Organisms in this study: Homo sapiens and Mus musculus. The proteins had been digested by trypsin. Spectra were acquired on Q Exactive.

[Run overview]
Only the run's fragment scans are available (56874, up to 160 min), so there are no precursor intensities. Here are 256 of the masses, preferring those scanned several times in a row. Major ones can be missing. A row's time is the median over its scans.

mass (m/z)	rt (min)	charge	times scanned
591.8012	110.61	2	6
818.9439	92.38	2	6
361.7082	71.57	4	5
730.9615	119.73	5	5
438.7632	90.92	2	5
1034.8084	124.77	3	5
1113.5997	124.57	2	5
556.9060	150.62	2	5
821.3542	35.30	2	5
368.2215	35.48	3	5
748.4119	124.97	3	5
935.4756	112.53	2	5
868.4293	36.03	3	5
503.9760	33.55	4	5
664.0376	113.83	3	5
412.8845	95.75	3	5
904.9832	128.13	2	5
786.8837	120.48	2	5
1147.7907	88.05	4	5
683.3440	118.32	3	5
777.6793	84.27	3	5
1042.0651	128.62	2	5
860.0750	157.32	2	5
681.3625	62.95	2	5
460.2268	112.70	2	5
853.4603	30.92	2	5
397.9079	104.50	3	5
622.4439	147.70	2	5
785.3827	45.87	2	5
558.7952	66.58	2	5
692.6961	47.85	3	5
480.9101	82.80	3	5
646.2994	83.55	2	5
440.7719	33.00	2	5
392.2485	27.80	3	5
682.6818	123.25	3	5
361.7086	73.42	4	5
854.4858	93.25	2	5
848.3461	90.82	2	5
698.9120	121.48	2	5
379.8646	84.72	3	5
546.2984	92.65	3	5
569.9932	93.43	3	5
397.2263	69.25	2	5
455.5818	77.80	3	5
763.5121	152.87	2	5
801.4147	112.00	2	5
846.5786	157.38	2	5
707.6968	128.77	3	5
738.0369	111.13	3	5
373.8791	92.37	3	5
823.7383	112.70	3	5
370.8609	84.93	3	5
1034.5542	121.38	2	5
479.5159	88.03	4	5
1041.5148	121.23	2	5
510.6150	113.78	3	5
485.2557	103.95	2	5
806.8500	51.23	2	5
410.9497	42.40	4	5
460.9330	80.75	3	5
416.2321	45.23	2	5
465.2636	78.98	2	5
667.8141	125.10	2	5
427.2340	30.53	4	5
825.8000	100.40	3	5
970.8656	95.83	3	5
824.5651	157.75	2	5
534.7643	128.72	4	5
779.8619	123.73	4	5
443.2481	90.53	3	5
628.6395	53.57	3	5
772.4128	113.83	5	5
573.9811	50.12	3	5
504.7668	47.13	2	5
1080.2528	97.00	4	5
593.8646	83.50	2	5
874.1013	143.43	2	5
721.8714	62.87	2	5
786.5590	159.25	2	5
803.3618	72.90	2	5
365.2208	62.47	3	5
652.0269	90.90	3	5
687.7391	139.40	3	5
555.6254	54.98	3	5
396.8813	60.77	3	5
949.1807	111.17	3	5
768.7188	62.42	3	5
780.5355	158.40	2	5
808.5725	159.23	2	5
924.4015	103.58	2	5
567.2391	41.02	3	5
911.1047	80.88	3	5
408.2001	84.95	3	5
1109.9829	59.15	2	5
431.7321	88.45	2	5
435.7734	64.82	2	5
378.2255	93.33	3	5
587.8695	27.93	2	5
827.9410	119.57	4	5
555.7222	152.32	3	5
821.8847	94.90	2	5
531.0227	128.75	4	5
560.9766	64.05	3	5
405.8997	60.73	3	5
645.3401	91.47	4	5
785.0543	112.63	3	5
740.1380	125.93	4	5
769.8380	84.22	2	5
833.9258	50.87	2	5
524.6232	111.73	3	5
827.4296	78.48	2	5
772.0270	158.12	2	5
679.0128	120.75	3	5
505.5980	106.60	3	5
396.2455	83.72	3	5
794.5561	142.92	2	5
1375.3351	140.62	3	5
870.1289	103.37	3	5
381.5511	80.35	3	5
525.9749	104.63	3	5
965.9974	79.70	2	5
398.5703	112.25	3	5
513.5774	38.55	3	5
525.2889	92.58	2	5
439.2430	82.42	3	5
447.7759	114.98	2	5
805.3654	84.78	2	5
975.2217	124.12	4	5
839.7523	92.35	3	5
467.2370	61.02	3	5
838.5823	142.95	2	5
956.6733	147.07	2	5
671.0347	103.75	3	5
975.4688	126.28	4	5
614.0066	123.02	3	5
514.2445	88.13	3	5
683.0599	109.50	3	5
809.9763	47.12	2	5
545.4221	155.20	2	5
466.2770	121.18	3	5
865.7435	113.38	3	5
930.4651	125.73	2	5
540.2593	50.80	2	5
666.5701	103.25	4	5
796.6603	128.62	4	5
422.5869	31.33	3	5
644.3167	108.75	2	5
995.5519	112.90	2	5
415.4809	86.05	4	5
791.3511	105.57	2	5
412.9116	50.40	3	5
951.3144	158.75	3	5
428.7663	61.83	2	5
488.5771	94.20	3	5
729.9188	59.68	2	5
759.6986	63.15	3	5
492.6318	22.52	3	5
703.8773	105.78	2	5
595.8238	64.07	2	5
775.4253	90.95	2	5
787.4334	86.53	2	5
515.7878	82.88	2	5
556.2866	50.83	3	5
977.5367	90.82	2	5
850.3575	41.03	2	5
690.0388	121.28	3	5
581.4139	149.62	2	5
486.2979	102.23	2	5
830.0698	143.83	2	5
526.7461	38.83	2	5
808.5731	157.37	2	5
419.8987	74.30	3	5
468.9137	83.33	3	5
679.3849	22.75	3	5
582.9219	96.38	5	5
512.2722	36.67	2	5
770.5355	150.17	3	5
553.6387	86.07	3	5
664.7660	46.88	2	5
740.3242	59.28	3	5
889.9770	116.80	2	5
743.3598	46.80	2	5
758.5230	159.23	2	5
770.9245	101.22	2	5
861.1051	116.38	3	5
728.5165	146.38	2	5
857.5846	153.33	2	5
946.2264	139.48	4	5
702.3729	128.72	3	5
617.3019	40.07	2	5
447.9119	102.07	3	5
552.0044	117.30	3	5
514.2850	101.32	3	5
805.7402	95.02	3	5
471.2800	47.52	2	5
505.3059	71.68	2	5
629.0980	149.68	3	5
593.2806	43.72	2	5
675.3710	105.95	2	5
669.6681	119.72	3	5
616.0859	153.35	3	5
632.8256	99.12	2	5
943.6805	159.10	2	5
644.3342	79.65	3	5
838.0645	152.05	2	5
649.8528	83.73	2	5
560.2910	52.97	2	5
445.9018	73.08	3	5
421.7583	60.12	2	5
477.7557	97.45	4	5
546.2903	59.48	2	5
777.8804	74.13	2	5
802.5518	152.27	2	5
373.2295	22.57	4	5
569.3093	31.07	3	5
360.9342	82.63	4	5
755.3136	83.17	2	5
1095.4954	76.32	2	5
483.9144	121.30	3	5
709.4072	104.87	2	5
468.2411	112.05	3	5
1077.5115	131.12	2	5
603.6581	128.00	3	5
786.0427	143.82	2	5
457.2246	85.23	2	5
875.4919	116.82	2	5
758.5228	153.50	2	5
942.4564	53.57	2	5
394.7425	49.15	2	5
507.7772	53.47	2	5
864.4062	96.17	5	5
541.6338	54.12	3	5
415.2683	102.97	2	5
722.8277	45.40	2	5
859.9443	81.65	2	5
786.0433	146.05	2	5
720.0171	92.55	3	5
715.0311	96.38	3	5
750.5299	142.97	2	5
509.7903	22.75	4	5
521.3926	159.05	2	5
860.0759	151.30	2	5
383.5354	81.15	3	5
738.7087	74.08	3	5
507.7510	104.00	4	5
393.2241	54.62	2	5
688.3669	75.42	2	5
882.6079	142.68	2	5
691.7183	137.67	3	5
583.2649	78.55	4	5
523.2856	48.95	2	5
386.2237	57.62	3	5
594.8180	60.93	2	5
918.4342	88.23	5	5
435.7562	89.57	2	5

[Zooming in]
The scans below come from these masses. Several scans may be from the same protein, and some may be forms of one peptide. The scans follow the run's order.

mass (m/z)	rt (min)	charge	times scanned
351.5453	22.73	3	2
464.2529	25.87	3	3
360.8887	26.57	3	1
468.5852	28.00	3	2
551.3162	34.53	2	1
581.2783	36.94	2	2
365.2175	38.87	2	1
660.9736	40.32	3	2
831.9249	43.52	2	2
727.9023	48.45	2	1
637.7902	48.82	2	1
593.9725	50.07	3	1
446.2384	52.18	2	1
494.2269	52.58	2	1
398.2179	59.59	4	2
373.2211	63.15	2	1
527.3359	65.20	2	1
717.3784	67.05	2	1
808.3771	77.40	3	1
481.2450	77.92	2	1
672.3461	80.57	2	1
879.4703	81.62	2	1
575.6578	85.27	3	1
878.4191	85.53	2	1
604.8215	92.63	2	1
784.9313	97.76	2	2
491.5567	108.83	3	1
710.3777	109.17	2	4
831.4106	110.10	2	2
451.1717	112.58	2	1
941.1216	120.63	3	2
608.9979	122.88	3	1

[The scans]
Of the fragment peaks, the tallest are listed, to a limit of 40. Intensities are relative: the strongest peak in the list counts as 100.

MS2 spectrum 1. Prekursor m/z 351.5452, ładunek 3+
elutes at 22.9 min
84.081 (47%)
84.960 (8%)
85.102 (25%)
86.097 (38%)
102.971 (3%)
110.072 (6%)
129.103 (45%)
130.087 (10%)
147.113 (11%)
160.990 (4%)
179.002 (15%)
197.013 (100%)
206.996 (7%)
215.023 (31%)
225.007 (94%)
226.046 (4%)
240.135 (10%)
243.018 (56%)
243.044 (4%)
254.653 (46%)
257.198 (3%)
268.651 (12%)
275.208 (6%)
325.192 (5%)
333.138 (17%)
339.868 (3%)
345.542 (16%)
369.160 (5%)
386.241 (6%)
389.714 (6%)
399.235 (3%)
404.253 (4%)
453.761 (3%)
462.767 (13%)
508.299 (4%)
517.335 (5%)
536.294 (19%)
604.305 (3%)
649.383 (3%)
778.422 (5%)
Best match: IREHLEKK, 0.99
Source protein: Keratin, type I cytoskeletal 18 (KRT18, P05783) (or a close relative)
Annotation:
147.113,y1
275.208,y2
404.253,y3
517.335,y4
399.235,b3
536.294,b4
268.651,b4^2
649.383,b5
325.192,b5^2
778.422,b6
389.714,b6^2
453.761,b7^2
129.103,y1-H2O
130.087,y1-NH3
257.198,y2-H2O
386.241,y3-H2O
508.299,a4
345.542,precursor-H2O^3
84.081,K-NH3 immonium
86.097,L/I immonium
110.072,H immonium

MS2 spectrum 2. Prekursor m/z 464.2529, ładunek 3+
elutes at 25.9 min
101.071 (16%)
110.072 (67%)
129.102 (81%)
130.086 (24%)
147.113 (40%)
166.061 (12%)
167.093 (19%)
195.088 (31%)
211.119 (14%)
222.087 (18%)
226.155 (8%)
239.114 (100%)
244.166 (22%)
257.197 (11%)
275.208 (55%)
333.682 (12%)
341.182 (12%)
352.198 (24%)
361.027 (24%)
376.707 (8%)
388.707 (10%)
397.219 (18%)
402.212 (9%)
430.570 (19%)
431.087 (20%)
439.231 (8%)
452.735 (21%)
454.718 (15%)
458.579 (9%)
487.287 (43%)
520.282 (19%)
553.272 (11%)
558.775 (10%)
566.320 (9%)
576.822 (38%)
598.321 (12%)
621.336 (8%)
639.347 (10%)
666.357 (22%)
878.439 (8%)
Best match: THLSLSHQPDKK, 0.99
Source protein: Monofunctional C1-tetrahydrofolate synthase, mitochondrial (MTHFD1L, Q6UB35)
Annotation:
147.113,y1
275.208,y2
487.287,y4
376.707,y6^2
520.282,y9^2
576.822,y10^2
430.570,y11^3
239.114,b2
352.198,b3
439.231,b4
639.347,b6
388.707,b7^2
452.735,b8^2
558.775,b10^2
129.102,y1-H2O
130.086,y1-NH3
257.197,y2-H2O
598.321,y5-NH3
621.336,b6-H2O
211.119,a2
458.579,precursor-NH3^3
341.182,internal PDK
101.071,Q immonium
110.072,H immonium

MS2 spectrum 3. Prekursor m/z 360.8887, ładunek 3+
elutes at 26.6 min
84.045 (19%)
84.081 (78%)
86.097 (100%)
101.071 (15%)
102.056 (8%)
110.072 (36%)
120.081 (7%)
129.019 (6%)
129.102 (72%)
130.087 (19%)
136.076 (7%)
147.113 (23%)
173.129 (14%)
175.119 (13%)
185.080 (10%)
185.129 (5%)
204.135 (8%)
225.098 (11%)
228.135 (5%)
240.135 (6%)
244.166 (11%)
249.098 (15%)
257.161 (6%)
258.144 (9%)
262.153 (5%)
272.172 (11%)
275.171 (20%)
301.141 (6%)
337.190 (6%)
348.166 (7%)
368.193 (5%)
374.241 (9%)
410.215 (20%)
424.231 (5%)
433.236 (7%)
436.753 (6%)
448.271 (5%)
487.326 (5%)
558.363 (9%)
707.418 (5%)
Best match: GKSHLAIVQK, 0.99
Source protein: Metal transporter CNNM3 (CNNM3, Q8NE01) (or a close relative)
Annotation:
147.113,y1
275.171,y2
374.241,y3
487.326,y4
244.166,y4^2
558.363,y5
448.271,y8^2
410.215,b4
262.153,b5^2
707.418,b7
129.102,y1-H2O
130.087,y1-NH3
257.161,y2-H2O
258.144,y2-NH3
185.129,internal LA
225.098,internal SH
228.135,internal VQ
84.045,Q-NH3 immonium
84.081,K-NH3 immonium
86.097,L/I immonium
101.071,Q immonium
110.072,H immonium

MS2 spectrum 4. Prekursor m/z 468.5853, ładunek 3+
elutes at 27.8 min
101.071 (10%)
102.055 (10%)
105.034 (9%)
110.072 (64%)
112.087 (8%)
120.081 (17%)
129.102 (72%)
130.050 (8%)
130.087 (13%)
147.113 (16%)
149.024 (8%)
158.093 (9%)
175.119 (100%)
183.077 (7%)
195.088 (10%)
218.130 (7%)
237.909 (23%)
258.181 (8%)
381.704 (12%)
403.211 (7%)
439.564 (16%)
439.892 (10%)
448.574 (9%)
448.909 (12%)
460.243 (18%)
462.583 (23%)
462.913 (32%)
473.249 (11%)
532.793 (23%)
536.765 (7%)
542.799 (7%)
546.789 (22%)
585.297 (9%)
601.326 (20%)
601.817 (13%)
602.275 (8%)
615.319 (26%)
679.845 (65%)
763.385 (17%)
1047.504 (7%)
Best match: no peptide assigned

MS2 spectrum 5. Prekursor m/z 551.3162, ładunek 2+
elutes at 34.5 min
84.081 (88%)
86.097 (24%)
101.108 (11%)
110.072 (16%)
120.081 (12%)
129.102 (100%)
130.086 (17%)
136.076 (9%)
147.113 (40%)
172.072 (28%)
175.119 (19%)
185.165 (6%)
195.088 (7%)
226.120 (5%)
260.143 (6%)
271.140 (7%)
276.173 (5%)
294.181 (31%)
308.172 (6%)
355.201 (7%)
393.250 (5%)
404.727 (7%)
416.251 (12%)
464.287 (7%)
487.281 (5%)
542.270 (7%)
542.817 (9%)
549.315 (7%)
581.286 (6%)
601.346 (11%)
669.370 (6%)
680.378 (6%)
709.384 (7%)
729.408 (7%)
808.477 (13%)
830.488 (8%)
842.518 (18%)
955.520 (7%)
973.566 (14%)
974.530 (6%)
Best match: KMIQHAVFK, 0.99
Source protein: Signal recognition particle subunit SRP54 (SRP54, P61011)
Annotation:
147.113,y1
294.181,y2
393.250,y3
464.287,y4
601.346,y5
729.408,y6
260.143,b2
709.384,b6
404.727,b7^2
955.520,b8
129.102,y1-H2O
130.086,y1-NH3
276.173,y2-H2O
101.108,a1
308.172,internal HAV
84.081,K-NH3 immonium
86.097,L/I immonium
110.072,H immonium
120.081,F immonium

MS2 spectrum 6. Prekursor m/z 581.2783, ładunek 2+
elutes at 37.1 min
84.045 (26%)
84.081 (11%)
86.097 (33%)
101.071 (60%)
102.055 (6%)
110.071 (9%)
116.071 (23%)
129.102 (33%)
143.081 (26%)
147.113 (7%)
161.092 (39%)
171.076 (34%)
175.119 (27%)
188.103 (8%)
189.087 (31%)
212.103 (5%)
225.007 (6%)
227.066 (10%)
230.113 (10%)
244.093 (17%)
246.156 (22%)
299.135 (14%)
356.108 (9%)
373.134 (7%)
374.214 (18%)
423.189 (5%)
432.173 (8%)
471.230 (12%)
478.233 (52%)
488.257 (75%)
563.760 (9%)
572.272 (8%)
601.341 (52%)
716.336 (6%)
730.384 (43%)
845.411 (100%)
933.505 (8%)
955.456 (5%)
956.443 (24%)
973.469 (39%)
Best match: STQDEINQAR, 0.99
Source protein: Epidermal growth factor receptor substrate 15-like 1 (EPS15L1, Q9UBC2)
Annotation:
175.119,y1
246.156,y2
374.214,y3
488.257,y4
601.341,y5
730.384,y6
845.411,y7
973.469,y8
189.087,b2
432.173,b4
471.230,y4-NH3
955.456,y8-H2O
956.443,y8-NH3
478.233,y8-H2O^2
171.076,b2-H2O
299.135,b3-H2O
161.092,a2
572.272,precursor-H2O^2
212.103,internal TQ-H2O
230.113,internal TQ
244.093,internal QD
373.134,internal QDE
84.045,E-H2O immonium
86.097,L/I immonium
101.071,Q immonium
102.055,E immonium

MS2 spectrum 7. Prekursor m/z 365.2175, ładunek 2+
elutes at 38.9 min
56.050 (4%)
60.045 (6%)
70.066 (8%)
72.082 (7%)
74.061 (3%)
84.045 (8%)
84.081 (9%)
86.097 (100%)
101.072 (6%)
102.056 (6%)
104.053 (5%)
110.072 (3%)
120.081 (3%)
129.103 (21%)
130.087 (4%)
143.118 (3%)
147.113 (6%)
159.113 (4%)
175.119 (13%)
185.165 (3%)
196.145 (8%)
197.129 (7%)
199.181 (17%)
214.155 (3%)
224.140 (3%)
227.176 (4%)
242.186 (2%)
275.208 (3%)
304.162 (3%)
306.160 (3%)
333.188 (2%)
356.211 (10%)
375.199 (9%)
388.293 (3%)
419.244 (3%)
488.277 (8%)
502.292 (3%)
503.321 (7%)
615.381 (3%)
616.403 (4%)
Best match: VAALEAR, 0.20; or GALLEAR, 0.15; or something else, 0.65
The evidence is split between these peptides.
Annotation, assuming the first:
175.119,y1
375.199,y3
488.277,y4
224.140,b3-H2O
143.118,a2
214.155,a3
356.211,precursor-H2O^2
72.082,V immonium
84.045,E-H2O immonium
86.097,L/I immonium
102.056,E immonium

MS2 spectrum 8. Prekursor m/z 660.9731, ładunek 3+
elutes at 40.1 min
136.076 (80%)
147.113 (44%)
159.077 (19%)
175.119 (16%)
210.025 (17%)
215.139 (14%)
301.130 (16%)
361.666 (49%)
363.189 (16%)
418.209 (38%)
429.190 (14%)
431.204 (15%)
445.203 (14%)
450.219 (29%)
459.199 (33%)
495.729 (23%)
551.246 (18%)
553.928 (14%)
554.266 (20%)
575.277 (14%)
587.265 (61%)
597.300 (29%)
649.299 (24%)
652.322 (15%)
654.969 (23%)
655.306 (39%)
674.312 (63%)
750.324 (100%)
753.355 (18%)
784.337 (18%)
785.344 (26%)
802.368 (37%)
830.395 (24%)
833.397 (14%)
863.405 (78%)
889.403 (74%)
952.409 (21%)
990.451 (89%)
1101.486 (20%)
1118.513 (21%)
Best match: SAYHQYLQTSQSHSSEK, 0.99
Source protein: Very large A-kinase anchor protein (CRYBG3, Q68DQ2)
Annotation:
147.113,y1
363.189,y3
450.219,y4
674.312,y6
802.368,y7
889.403,y8
445.203,y8^2
990.451,y9
495.729,y9^2
1118.513,y10
830.395,y14^2
553.928,y14^3
159.077,b2
459.199,b4
587.265,b5
750.324,b6
863.405,b7
785.344,y7-NH3
1101.486,y10-NH3
551.246,y10-NH3^2
753.355,y13-NH3^2
431.204,a4
654.969,precursor-H2O^3
655.306,precursor-NH3^3
301.130,internal YH
429.190,internal YHQ
136.076,Y immonium
554.266,y14^3+i

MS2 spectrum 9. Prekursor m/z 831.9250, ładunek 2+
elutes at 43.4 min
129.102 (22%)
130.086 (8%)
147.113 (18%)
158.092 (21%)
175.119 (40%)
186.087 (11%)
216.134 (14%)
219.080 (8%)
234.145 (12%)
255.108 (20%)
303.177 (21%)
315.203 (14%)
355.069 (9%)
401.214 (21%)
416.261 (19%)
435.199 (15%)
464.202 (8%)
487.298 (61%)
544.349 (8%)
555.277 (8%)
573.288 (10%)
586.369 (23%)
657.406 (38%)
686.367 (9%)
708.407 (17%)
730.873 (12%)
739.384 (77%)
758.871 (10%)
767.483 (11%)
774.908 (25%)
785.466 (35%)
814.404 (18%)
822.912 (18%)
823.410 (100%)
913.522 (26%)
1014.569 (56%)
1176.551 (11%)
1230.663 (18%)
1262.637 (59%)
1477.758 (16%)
Best match: no confident match

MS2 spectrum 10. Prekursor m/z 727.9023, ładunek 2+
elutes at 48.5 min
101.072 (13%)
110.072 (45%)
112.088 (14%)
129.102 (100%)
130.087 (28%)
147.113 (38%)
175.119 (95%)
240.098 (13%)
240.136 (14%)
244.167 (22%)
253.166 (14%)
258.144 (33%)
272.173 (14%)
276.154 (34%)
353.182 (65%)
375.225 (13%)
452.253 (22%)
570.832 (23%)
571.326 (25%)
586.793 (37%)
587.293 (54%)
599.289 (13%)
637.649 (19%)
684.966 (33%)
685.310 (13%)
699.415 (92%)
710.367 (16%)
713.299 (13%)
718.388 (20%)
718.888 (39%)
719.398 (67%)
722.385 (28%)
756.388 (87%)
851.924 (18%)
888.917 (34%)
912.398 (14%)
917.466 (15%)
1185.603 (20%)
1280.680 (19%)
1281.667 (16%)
Best match: LRLEEDKPAVER, 0.90
Source protein: U3 small nucleolar RNA-associated protein 18 homolog (UTP18, Q9Y5J1)
Annotation:
175.119,y1
571.326,y5
699.415,y6
1185.603,y10
756.388,b6
1280.680,b11
253.166,b2-NH3
718.888,precursor-H2O^2
719.398,precursor-NH3^2
112.088,R-NH3 immonium

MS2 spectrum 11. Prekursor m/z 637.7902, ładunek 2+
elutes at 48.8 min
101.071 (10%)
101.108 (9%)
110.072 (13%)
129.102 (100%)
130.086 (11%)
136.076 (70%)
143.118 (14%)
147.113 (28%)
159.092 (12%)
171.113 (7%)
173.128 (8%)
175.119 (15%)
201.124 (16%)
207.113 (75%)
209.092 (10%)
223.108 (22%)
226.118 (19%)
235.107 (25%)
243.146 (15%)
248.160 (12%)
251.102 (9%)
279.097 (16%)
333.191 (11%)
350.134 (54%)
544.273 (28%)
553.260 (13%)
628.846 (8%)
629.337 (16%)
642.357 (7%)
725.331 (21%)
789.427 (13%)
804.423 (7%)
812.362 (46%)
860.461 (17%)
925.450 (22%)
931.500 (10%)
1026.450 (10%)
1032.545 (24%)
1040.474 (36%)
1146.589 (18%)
Best match: AYDLSSSTSDTK, 0.99
Source protein: Very large A-kinase anchor protein (CRYBG3, Q68DQ2)
Annotation:
147.113,y1
248.160,y2
725.331,y7
812.362,y8
925.450,y9
1040.474,y10
235.107,b2
350.134,b3
129.102,y1-H2O
130.086,y1-NH3
207.113,a2
173.128,internal LS-CO
201.124,internal LS
251.102,internal YD-CO
279.097,internal YD
101.108,K immonium
136.076,Y immonium

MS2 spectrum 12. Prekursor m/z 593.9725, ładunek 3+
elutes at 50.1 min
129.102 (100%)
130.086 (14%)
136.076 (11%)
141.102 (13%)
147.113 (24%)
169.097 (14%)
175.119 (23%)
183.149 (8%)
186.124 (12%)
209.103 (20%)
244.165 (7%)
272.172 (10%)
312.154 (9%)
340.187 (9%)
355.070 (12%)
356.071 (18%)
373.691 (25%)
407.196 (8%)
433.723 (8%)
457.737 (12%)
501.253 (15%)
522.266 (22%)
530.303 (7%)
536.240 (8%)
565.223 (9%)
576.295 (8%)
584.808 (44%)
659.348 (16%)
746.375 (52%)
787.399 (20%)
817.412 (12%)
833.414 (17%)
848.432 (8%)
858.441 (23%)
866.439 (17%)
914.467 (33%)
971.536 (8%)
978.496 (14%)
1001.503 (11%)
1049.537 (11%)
Best match: VKEAHETAPAPLEMEK, 0.90
Source protein: Very large A-kinase anchor protein (CRYBG3, Q68DQ2)
Annotation:
147.113,y1
407.196,y3
536.240,y4
746.375,y6
373.691,y6^2
817.412,y7
914.467,y8
457.737,y8^2
866.439,b8
433.723,b8^2
129.102,y1-H2O
130.086,y1-NH3
340.187,b3-NH3
848.432,b8-H2O

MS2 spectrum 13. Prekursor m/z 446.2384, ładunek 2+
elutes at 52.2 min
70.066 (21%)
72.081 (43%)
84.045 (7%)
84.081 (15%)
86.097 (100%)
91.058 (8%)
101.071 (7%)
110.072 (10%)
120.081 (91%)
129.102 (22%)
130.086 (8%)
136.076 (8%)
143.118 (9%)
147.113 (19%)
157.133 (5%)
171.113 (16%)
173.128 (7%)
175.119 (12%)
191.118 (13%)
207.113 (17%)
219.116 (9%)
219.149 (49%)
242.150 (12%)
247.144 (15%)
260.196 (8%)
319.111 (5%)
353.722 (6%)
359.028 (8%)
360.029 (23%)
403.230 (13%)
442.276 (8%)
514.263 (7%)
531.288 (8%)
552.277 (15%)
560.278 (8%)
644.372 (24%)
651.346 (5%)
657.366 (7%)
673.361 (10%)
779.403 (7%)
Best match: FALEQQR, 0.95
Source protein: Nucleolar protein 14 (NOP14, P78316)
Annotation:
175.119,y1
560.278,y4
673.361,y5
219.116,b2
191.118,a2
84.045,E-H2O immonium
86.097,L/I immonium
101.071,Q immonium
120.081,F immonium

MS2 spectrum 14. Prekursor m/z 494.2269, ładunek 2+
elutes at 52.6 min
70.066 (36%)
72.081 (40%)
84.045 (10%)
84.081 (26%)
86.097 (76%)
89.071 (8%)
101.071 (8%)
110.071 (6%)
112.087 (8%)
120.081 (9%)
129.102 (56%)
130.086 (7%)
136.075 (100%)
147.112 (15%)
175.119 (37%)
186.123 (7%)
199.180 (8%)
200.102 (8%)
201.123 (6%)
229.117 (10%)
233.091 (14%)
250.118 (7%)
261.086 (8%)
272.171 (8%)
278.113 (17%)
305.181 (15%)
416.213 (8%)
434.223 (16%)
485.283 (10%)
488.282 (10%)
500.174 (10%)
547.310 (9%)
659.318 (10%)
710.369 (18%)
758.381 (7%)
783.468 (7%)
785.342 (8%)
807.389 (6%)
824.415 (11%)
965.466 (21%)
Best match: no confident match

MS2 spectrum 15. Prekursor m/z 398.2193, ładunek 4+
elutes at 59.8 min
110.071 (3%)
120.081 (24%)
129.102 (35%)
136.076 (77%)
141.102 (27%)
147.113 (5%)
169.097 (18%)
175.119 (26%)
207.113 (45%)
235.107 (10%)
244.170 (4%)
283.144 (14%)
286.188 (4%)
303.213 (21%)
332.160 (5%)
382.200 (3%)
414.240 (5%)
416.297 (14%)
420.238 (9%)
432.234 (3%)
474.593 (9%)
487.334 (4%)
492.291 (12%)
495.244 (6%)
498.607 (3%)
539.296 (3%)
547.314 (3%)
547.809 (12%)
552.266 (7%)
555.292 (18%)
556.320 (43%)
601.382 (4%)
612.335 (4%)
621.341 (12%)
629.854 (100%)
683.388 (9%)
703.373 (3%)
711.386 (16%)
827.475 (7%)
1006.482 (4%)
Best match: PAYFQRPENALKR, 0.99
Source protein: Eukaryotic translation initiation factor 3 subunit A (EIF3A, Q14152)
Annotation:
175.119,y1
303.213,y2
416.297,y3
487.334,y4
244.170,y4^2
601.382,y5
827.475,y7
414.240,y7^2
492.291,y8^2
556.320,y9^2
629.854,y10^2
420.238,y10^3
711.386,y11^2
474.593,y11^3
169.097,b2
332.160,b3
382.200,b6^2
495.244,b8^2
552.266,b9^2
286.188,y2-NH3
547.314,y9-H2O^2
547.809,y9-NH3^2
621.341,y10-NH3^2
141.102,a2
207.113,internal AY-CO
235.107,internal AY
432.234,internal FQR
120.081,F immonium
136.076,Y immonium

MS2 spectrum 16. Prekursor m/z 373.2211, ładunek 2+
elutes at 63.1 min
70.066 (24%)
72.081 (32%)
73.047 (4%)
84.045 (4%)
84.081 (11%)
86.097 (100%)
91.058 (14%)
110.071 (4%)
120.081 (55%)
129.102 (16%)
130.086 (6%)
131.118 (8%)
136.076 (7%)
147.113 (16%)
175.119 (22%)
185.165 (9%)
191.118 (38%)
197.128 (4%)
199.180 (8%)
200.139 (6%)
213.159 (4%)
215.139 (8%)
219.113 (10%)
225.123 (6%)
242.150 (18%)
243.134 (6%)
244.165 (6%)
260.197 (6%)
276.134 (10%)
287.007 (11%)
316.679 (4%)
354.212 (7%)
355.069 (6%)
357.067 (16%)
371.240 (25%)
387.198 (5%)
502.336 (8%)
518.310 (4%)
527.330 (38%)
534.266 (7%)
Best match: AFGVPVR, 0.95
Source protein: Cyclin-dependent kinase 2 (CDK2, P24941)
Annotation:
175.119,y1
371.240,y3
527.330,y5
219.113,b2
276.134,b3
354.212,y3-NH3
191.118,a2
197.128,internal VP
70.066,P immonium
72.081,V immonium
120.081,F immonium

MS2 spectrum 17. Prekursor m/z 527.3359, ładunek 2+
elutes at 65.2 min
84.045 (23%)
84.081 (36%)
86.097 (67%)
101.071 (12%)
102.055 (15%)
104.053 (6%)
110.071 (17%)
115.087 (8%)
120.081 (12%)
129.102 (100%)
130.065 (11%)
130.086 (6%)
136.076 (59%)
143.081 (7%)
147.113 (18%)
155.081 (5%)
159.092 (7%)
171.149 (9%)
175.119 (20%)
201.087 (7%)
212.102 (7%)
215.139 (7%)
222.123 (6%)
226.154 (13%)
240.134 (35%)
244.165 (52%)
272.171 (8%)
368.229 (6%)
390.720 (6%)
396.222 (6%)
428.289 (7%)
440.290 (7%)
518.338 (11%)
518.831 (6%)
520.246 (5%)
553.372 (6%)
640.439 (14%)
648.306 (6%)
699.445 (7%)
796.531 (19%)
Best match: EKGVLVALPK, 0.99
Source protein: E3 ubiquitin-protein ligase RNF10 (RNF10, Q8N5U6)
Annotation:
147.113,y1
244.165,y2
428.289,y4
640.439,y6
796.531,y8
129.102,y1-H2O
130.086,y1-NH3
226.154,y2-H2O
240.134,b2-H2O
396.222,b4-H2O
102.055,a1
84.045,E-H2O immonium
84.081,K-NH3 immonium
86.097,L/I immonium

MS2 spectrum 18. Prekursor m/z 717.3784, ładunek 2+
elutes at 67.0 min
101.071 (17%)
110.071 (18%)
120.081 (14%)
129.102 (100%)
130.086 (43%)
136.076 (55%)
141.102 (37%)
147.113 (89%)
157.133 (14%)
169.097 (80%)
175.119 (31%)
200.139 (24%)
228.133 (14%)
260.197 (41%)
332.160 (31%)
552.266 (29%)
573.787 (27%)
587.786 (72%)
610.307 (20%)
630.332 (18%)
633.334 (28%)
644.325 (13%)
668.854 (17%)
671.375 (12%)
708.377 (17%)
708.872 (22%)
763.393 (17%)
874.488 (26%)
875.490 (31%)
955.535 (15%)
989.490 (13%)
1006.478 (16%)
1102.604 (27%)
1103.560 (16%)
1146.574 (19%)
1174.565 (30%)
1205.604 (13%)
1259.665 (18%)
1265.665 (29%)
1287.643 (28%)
Relative to scan 15, the neutral mass is about 156.11 Da lighter. Shared peaks include scan 15's b2, b3 and b9^2. Shifted by that mass, divided by the ion's charge: that scan's y2 to 147.113 (y1 here), y3 to 260.197 (y2 here), y7 to 671.375 (y6 here), y11^2 to 633.334 (y10^2 here).
Best match: PAYFQRPENALK, 0.99
Source protein: Eukaryotic translation initiation factor 3 subunit A (EIF3A, Q14152)
Annotation:
147.113,y1
260.197,y2
671.375,y6
955.535,y8
1102.604,y9
1265.665,y10
633.334,y10^2
668.854,y11^2
169.097,b2
332.160,b3
763.393,b6
989.490,b8
552.266,b9^2
1174.565,b10
587.786,b10^2
1287.643,b11
644.325,b11^2
129.102,y1-H2O
130.086,y1-NH3
141.102,a2
1146.574,a10
708.377,precursor-H2O^2
708.872,precursor-NH3^2
101.071,Q immonium
120.081,F immonium
136.076,Y immonium

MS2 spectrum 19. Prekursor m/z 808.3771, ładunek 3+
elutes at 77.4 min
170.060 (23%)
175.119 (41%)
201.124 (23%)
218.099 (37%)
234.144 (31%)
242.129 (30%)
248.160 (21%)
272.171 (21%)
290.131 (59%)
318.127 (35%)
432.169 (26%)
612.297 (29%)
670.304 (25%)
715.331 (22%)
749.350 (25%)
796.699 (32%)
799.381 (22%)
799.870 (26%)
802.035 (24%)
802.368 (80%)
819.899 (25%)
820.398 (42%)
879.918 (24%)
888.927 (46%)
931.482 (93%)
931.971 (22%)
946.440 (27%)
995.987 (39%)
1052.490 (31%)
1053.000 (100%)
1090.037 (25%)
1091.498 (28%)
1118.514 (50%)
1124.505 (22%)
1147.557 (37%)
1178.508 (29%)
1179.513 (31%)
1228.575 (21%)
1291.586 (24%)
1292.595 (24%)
Best match: WMNVDHPIHLGDEQHSQYSK picked at isotope +2, 0.90
Source protein: E3 ubiquitin-protein ligase RNF10 (RNF10, Q8N5U6)
Annotation:
234.144,y2
612.297,y5
749.350,y6
1178.508,y10
1291.586,y11
819.899,y14^2
1052.490,y18^2
318.127,b2
432.169,b3
879.918,y15-NH3^2
290.131,a2
802.035,precursor-NH3^3
802.368,precursor-NH3^3+i
820.398,y14^2+i
1053.000,y18^2+i
1179.513,y10+i
1292.595,y11+i

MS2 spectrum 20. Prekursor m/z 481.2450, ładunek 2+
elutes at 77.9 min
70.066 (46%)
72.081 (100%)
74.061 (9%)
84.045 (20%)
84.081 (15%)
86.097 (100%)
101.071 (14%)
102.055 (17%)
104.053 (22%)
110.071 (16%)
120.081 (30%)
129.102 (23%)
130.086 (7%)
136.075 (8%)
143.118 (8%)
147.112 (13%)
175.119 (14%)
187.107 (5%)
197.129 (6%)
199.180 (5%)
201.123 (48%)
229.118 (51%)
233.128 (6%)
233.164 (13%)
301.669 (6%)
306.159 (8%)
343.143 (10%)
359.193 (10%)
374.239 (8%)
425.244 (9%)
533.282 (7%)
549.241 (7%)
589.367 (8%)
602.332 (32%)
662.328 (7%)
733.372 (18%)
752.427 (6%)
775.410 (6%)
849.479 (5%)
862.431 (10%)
Best match: VEMPMNLK, 0.99
Source protein: Very large A-kinase anchor protein (CRYBG3, Q68DQ2)
Annotation:
147.112,y1
374.239,y3
602.332,y5
301.669,y5^2
733.372,y6
229.118,b2
129.102,y1-H2O
130.086,y1-NH3
201.123,a2
343.143,internal PMN
70.066,P immonium
72.081,V immonium
84.045,E-H2O immonium
84.081,K-NH3 immonium
86.097,L/I immonium
102.055,E immonium
104.053,M immonium

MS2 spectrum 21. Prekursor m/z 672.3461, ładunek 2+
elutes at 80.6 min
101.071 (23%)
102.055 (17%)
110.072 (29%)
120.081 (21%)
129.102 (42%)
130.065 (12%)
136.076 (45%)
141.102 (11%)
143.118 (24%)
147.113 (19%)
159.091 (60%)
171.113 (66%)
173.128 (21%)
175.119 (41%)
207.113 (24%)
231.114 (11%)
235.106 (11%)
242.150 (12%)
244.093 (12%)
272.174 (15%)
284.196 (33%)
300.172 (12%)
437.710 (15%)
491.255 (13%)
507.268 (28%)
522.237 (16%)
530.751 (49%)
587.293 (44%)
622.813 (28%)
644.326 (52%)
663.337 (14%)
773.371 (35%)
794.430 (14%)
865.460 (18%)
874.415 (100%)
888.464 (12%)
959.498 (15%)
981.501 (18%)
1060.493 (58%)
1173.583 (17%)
Best match: VALWTEHGQFR, 0.99
Source protein: Very large A-kinase anchor protein (CRYBG3, Q68DQ2)
Annotation:
175.119,y1
507.268,y4
644.326,y5
773.371,y6
874.415,y7
437.710,y7^2
1060.493,y8
530.751,y8^2
1173.583,y9
587.293,y9^2
622.813,y10^2
171.113,b2
284.196,b3
522.237,y8-NH3^2
143.118,a2
663.337,precursor-H2O^2
272.174,internal LW-CO
300.172,internal LW
101.071,Q immonium
102.055,E immonium
110.072,H immonium
120.081,F immonium
159.091,W immonium

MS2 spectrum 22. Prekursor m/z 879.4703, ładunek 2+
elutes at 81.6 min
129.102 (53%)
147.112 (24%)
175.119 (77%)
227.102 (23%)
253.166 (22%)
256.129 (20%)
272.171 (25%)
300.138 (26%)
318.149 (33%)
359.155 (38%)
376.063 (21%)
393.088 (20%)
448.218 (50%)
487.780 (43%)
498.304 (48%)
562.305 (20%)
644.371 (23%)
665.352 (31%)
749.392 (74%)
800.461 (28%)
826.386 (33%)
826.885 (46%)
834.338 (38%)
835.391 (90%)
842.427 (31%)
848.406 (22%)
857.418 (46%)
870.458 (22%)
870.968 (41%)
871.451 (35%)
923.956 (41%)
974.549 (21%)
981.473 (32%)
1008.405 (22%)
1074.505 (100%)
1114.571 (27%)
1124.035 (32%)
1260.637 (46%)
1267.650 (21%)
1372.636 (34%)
Best match: IRLDTETEGVPSTAIR, 0.90
Source protein: Cyclin-dependent kinase 2 (CDK2, P24941)
Annotation:
175.119,y1
644.371,y6
800.461,y8
1260.637,y12
498.304,b4
1114.571,b10
253.166,b2-NH3
870.458,precursor-H2O^2

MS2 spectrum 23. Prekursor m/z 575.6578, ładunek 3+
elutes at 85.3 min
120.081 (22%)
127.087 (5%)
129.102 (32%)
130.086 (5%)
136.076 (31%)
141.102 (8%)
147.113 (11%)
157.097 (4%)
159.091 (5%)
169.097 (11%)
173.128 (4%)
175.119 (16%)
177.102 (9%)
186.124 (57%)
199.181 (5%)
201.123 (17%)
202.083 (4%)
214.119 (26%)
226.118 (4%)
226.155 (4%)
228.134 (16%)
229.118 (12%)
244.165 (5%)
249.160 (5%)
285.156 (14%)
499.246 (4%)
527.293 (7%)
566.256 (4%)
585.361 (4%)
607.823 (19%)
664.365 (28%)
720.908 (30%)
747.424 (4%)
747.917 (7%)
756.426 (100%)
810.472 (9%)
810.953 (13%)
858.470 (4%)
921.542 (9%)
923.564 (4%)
Best match: NVALLSQLYHSPARR, 0.90
Source protein: ELAV-like protein 1 (ELAVL1, Q15717)
Annotation:
175.119,y1
607.823,y10^2
664.365,y11^2
720.908,y12^2
756.426,y13^2
214.119,b2
285.156,b3
747.424,y13-H2O^2
747.917,y13-NH3^2
186.124,a2
141.102,internal PA-CO
169.097,internal PA
173.128,internal LS-CO
201.123,internal LS
136.076,Y immonium

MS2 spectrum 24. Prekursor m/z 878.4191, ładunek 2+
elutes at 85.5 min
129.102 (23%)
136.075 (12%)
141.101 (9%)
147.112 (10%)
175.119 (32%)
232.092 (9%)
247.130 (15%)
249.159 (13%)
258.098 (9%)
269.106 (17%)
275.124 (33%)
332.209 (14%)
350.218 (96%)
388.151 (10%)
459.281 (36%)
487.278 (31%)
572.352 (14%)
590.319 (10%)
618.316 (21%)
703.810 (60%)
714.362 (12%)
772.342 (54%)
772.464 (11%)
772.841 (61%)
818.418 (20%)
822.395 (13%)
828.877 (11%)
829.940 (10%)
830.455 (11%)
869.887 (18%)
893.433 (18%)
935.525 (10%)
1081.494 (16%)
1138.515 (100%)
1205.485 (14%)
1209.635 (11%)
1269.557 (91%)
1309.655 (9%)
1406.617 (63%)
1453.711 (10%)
Best match: VLHHMGGMAGLQSMMR, 0.99
Source protein: Signal recognition particle subunit SRP54 (SRP54, P61011)
Annotation:
175.119,y1
822.395,y7
893.433,y8
1081.494,y10
1138.515,y11
1269.557,y12
1406.617,y13
703.810,y13^2
772.342,y14^2
828.877,y15^2
350.218,b3
487.278,b4
618.316,b5
332.209,b3-H2O
459.281,a4
590.319,a5
247.130,internal HH-CO
269.106,internal HM
275.124,internal HH
772.841,y14^2+i

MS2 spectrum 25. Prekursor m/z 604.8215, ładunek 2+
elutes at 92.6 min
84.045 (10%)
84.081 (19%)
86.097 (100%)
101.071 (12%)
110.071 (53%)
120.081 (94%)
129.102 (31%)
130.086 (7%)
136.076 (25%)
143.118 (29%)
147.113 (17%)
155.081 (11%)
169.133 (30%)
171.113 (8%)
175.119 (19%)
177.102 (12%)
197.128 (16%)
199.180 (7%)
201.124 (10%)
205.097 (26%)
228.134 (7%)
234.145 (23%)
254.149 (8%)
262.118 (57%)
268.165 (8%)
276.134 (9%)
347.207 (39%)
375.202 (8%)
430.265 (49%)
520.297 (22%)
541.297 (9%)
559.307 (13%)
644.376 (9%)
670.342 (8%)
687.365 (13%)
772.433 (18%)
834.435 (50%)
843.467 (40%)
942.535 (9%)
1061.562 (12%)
Best match: FGGIFQEPVSK, 0.99
Source protein: Very large A-kinase anchor protein (CRYBG3, Q68DQ2)
Annotation:
147.113,y1
234.145,y2
430.265,y4
559.307,y5
687.365,y6
834.435,y7
1061.562,y10
205.097,b2
262.118,b3
375.202,b4
129.102,y1-H2O
130.086,y1-NH3
541.297,y5-H2O
670.342,y6-NH3
177.102,a2
347.207,a4
143.118,internal GI-CO
169.133,internal PV-CO
171.113,internal GI
197.128,internal PV
228.134,internal GGI
276.134,internal FQ
84.045,E-H2O immonium
84.081,K-NH3 immonium
86.097,L/I immonium
101.071,Q immonium
120.081,F immonium

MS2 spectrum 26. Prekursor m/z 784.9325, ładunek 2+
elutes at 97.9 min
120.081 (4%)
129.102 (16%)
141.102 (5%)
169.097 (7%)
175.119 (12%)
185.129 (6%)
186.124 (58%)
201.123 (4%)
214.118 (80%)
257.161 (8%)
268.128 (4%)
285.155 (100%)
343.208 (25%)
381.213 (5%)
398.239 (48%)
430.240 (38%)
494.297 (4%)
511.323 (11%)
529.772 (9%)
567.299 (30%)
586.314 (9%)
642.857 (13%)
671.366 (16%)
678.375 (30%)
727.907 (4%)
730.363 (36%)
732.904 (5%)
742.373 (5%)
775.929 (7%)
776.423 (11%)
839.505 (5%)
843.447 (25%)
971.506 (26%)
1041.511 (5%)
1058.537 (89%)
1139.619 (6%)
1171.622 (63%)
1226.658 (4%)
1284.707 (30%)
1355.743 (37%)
Compared with scan 23, the neutral mass is about 156.10 Da lighter. Shared peaks include that scan's b2, b3 and y1. Shifted by that mass, divided by the ion's charge: that scan's y10^2 to 529.772 (y9^2 here), y11^2 to 586.314 (y10^2 here), y12^2 to 642.857 (y11^2 here), y13^2 to 678.375 (y12^2 here).
Best match: NVALLSQLYHSPAR, 0.99
Source protein: ELAV-like protein 1 (ELAVL1, Q15717)
Annotation:
175.119,y1
343.208,y3
430.240,y4
567.299,y5
730.363,y6
843.447,y7
971.506,y8
1058.537,y9
529.772,y9^2
1171.622,y10
586.314,y10^2
1284.707,y11
642.857,y11^2
1355.743,y12
678.375,y12^2
727.907,y13^2
214.118,b2
285.155,b3
398.239,b4
511.323,b5
839.505,b8
1139.619,b10
1226.658,b11
1041.511,y9-NH3
268.128,b3-NH3
381.213,b4-NH3
494.297,b5-NH3
186.124,a2
257.161,a3
775.929,precursor-H2O^2
776.423,precursor-NH3^2
141.102,internal PA-CO
169.097,internal PA
185.129,internal AL
201.123,internal LS

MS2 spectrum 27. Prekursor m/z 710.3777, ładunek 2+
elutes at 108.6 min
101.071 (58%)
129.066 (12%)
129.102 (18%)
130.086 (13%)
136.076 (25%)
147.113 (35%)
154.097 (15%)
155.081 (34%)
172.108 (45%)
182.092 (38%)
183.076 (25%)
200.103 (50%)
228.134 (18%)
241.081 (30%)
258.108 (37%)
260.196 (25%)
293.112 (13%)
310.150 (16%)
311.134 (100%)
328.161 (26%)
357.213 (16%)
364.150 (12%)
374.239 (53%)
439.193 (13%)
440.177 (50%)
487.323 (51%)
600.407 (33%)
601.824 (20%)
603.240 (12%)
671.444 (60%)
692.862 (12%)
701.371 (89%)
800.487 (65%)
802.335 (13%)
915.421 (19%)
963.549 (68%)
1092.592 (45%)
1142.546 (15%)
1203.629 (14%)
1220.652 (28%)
Best match: QAQEYEALLNIK, 0.99
Source protein: Keratin, type I cytoskeletal 18 (KRT18, P05783) (or a close relative)
Annotation:
147.113,y1
260.196,y2
374.239,y3
487.323,y4
600.407,y5
671.444,y6
800.487,y7
963.549,y8
1092.592,y9
1220.652,y10
200.103,b2
328.161,b3
129.102,y1-H2O
130.086,y1-NH3
357.213,y3-NH3
1203.629,y10-NH3
601.824,y10-H2O^2
182.092,b2-H2O
183.076,b2-NH3
310.150,b3-H2O
311.134,b3-NH3
439.193,b4-H2O
440.177,b4-NH3
603.240,b5-NH3
802.335,b7-H2O
915.421,b8-H2O
1142.546,b10-H2O
101.071,a1
172.108,a2
701.371,precursor-H2O^2
228.134,internal LN
258.108,internal QE
293.112,internal EY
364.150,internal YEA
136.076,Y immonium

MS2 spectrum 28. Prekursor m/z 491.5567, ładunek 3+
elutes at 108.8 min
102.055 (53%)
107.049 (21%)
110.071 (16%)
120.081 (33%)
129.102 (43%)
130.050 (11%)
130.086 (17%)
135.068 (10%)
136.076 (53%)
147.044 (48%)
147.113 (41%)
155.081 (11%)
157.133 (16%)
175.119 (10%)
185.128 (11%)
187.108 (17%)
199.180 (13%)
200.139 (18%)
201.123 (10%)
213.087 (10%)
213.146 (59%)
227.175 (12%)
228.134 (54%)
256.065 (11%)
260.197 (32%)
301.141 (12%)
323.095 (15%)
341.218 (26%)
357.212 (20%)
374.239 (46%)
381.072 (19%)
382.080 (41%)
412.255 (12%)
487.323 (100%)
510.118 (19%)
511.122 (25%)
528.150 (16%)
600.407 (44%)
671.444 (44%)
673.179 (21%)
Relative to scan 27, this peptide measures about 52.91 Da heavier. The peaks in common include scan 27's y1, y2, y3, y4, y5 and y6.
Best match: QAQEYEALLNIK plus an iron(III) ion in place of three protons (+52.911 Da), site not determined, 0.90
Source protein: Keratin, type I cytoskeletal 18 (KRT18, P05783) (or a close relative)
Annotation:
147.113,y1
260.197,y2
374.239,y3
487.323,y4
600.407,y5
671.444,y6
510.118,b4
673.179,b5
129.102,y1-H2O
130.086,y1-NH3
357.212,y3-NH3
341.218,internal LLN
412.255,internal ALLN
102.055,E immonium
136.076,Y immonium

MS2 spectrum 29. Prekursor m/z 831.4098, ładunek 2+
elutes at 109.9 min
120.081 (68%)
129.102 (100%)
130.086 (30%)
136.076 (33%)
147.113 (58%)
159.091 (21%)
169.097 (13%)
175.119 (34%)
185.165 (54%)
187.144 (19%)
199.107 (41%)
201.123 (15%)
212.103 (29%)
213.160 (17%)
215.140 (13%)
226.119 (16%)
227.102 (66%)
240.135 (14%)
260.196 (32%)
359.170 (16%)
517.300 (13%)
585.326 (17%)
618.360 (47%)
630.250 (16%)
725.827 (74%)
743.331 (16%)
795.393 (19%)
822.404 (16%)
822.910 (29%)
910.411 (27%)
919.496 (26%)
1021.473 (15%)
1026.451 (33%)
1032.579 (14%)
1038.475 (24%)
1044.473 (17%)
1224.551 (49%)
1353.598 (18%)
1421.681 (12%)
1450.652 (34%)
Best match: EFSEHIDSVPNFLK, 0.90
Source protein: Very large A-kinase anchor protein (CRYBG3, Q68DQ2)
Annotation:
147.113,y1
260.196,y2
618.360,y5
919.496,y8
1032.579,y9
585.326,y10^2
630.250,b5
743.331,b6
1044.473,b9
129.102,y1-H2O
130.086,y1-NH3
1026.451,b9-H2O
822.404,precursor-H2O^2
822.910,precursor-NH3^2
359.170,internal PNF
120.081,F immonium

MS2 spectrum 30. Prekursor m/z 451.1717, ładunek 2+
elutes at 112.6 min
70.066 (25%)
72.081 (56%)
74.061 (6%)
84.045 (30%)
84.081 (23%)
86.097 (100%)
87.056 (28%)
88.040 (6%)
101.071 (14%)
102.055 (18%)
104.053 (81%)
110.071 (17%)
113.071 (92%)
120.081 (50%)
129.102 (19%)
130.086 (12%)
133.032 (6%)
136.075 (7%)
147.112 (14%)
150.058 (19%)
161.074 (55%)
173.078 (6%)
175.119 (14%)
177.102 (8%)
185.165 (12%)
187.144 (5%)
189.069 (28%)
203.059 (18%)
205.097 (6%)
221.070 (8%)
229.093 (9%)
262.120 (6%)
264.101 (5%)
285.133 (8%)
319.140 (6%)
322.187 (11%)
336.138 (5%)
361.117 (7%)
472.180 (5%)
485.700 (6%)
Best match: GMMGFNNM, 0.90
Source protein: Signal recognition particle subunit SRP54 (SRP54, P61011)
Annotation:
150.058,y1
264.101,y2
189.069,b2
361.117,y3-NH3
161.074,a2
319.140,internal GFN
336.138,internal MGF
87.056,N immonium
104.053,M immonium
120.081,F immonium

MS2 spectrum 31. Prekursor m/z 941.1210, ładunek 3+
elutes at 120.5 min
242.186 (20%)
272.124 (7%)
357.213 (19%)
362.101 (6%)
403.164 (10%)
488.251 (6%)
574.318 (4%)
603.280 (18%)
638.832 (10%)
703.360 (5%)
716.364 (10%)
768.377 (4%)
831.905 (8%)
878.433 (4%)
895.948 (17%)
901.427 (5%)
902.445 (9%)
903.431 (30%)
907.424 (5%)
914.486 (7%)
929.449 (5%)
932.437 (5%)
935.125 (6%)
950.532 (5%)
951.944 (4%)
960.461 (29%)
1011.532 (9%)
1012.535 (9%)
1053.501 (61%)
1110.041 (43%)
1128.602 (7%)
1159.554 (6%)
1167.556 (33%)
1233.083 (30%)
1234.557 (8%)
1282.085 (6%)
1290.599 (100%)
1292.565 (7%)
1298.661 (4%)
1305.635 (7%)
Best match: IKDMDLWEQQEEERITTMQLER, 0.99
Source protein: Eukaryotic translation initiation factor 3 subunit A (EIF3A, Q14152)
Annotation:
878.433,y7
574.318,y9^2
638.832,y10^2
703.360,y11^2
831.905,y13^2
895.948,y14^2
960.461,y15^2
1053.501,y16^2
1110.041,y17^2
1167.556,y18^2
1233.083,y19^2
1290.599,y20^2
903.431,y21^3
242.186,b2
357.213,b3
488.251,b4
603.280,b5
716.364,b6
902.445,b7
1159.554,b9
951.944,y15-NH3^2
1282.085,y20-NH3^2
935.125,precursor-H2O^3
362.101,internal DMD

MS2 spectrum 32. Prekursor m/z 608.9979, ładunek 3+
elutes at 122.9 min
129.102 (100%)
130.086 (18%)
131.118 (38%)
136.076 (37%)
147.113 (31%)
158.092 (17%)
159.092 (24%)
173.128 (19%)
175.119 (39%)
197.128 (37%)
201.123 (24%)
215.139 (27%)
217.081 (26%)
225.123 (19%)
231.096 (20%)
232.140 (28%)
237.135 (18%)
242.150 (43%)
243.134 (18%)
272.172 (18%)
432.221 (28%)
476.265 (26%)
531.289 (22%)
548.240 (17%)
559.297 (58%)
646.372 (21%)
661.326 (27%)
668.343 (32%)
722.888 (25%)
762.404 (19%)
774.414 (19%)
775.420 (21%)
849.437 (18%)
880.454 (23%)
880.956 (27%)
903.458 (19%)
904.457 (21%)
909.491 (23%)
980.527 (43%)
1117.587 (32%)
Best match: no reliable match
Seems to contain ions of: LQVEHTVTEEITDVDLVHAQIHVAEGR/5 at m/z 608.52, with y1 175.119, y2 232.140, b2 242.150, y4 432.221, y5 531.289, y6 668.343, y8 909.491, y9 980.527, y10 1117.587

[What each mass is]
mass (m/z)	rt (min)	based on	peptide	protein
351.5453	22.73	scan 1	IREHLEKK	KRT18 (or a close relative)
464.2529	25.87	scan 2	THLSLSHQPDKK	MTHFD1L
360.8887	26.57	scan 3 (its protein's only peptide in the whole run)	GKSHLAIVQK	CNNM3 (or a close relative) (rests on one peptide)
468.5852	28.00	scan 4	unlabelled	-
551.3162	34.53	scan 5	KMIQHAVFK	SRP54
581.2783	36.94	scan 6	STQDEINQAR	EPS15L1
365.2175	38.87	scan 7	VAALEAR (only a guess)	-
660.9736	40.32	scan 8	SAYHQYLQTSQSHSSEK	CRYBG3
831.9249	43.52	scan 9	unlabelled	-
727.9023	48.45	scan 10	LRLEEDKPAVER	UTP18
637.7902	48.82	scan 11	AYDLSSSTSDTK	CRYBG3
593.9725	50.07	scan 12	VKEAHETAPAPLEMEK	CRYBG3
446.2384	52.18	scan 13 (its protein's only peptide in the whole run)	FALEQQR	NOP14 (rests on one peptide)
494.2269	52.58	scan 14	unlabelled	-
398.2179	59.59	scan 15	PAYFQRPENALKR	EIF3A
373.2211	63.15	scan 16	AFGVPVR	CDK2
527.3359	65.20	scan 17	EKGVLVALPK	RNF10
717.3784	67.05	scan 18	PAYFQRPENALK	EIF3A
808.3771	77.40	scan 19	WMNVDHPIHLGDEQHSQYSK picked at isotope +2	RNF10
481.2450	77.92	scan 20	VEMPMNLK	CRYBG3
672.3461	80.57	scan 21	VALWTEHGQFR	CRYBG3
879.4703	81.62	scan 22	IRLDTETEGVPSTAIR	CDK2
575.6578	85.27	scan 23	NVALLSQLYHSPARR	ELAVL1
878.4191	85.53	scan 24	VLHHMGGMAGLQSMMR	SRP54
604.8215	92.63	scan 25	FGGIFQEPVSK	CRYBG3
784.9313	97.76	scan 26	NVALLSQLYHSPAR	ELAVL1
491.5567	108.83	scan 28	QAQEYEALLNIK plus an iron(III) ion in place of three protons (+52.911 Da), site not determined	KRT18 (or a close relative)
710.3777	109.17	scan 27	QAQEYEALLNIK	KRT18 (or a close relative)
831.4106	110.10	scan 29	EFSEHIDSVPNFLK	CRYBG3
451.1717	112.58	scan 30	GMMGFNNM	SRP54
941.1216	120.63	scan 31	IKDMDLWEQQEEERITTMQLER	EIF3A
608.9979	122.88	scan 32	unlabelled	-

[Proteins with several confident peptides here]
- Scans 1, 27 and 28: 2 peptides of Keratin, type I cytoskeletal 18 (KRT18, P05783). These scans cover residues 112-119 and 359-370 of its 430 residues.
- Scans 5, 24 and 30: 3 peptides of Signal recognition particle subunit SRP54 (SRP54, P61011). These scans cover residues 73-81, 470-485 and 497-504 of its 504 residues.
- Scans 8, 11, 12, 20, 21, 25 and 29: 7 peptides of Very large A-kinase anchor protein (CRYBG3, Q68DQ2). These scans cover residues 98-109, 1808-1823, 2235-2251, 2255-2265, 2473-2480, 2495-2508 and 2907-2917 of its 2970 residues.
- Scans 15, 18 and 31: 3 peptides of Eukaryotic translation initiation factor 3 subunit A (EIF3A, Q14152). These scans cover residues 2-14 and 719-740 of its 1382 residues.
- Scans 16 and 22: 2 peptides of Cyclin-dependent kinase 2 (CDK2, P24941). These scans cover residues 35-50 and 151-157 of its 298 residues.
- Scans 17 and 19: 2 peptides of E3 ubiquitin-protein ligase RNF10 (RNF10, Q8N5U6). These scans cover residues 300-309 and 312-331 of its 811 residues.
- Scans 23 and 26: 2 peptides of ELAV-like protein 1 (ELAVL1, Q15717). These scans cover residues 192-206 of its 326 residues.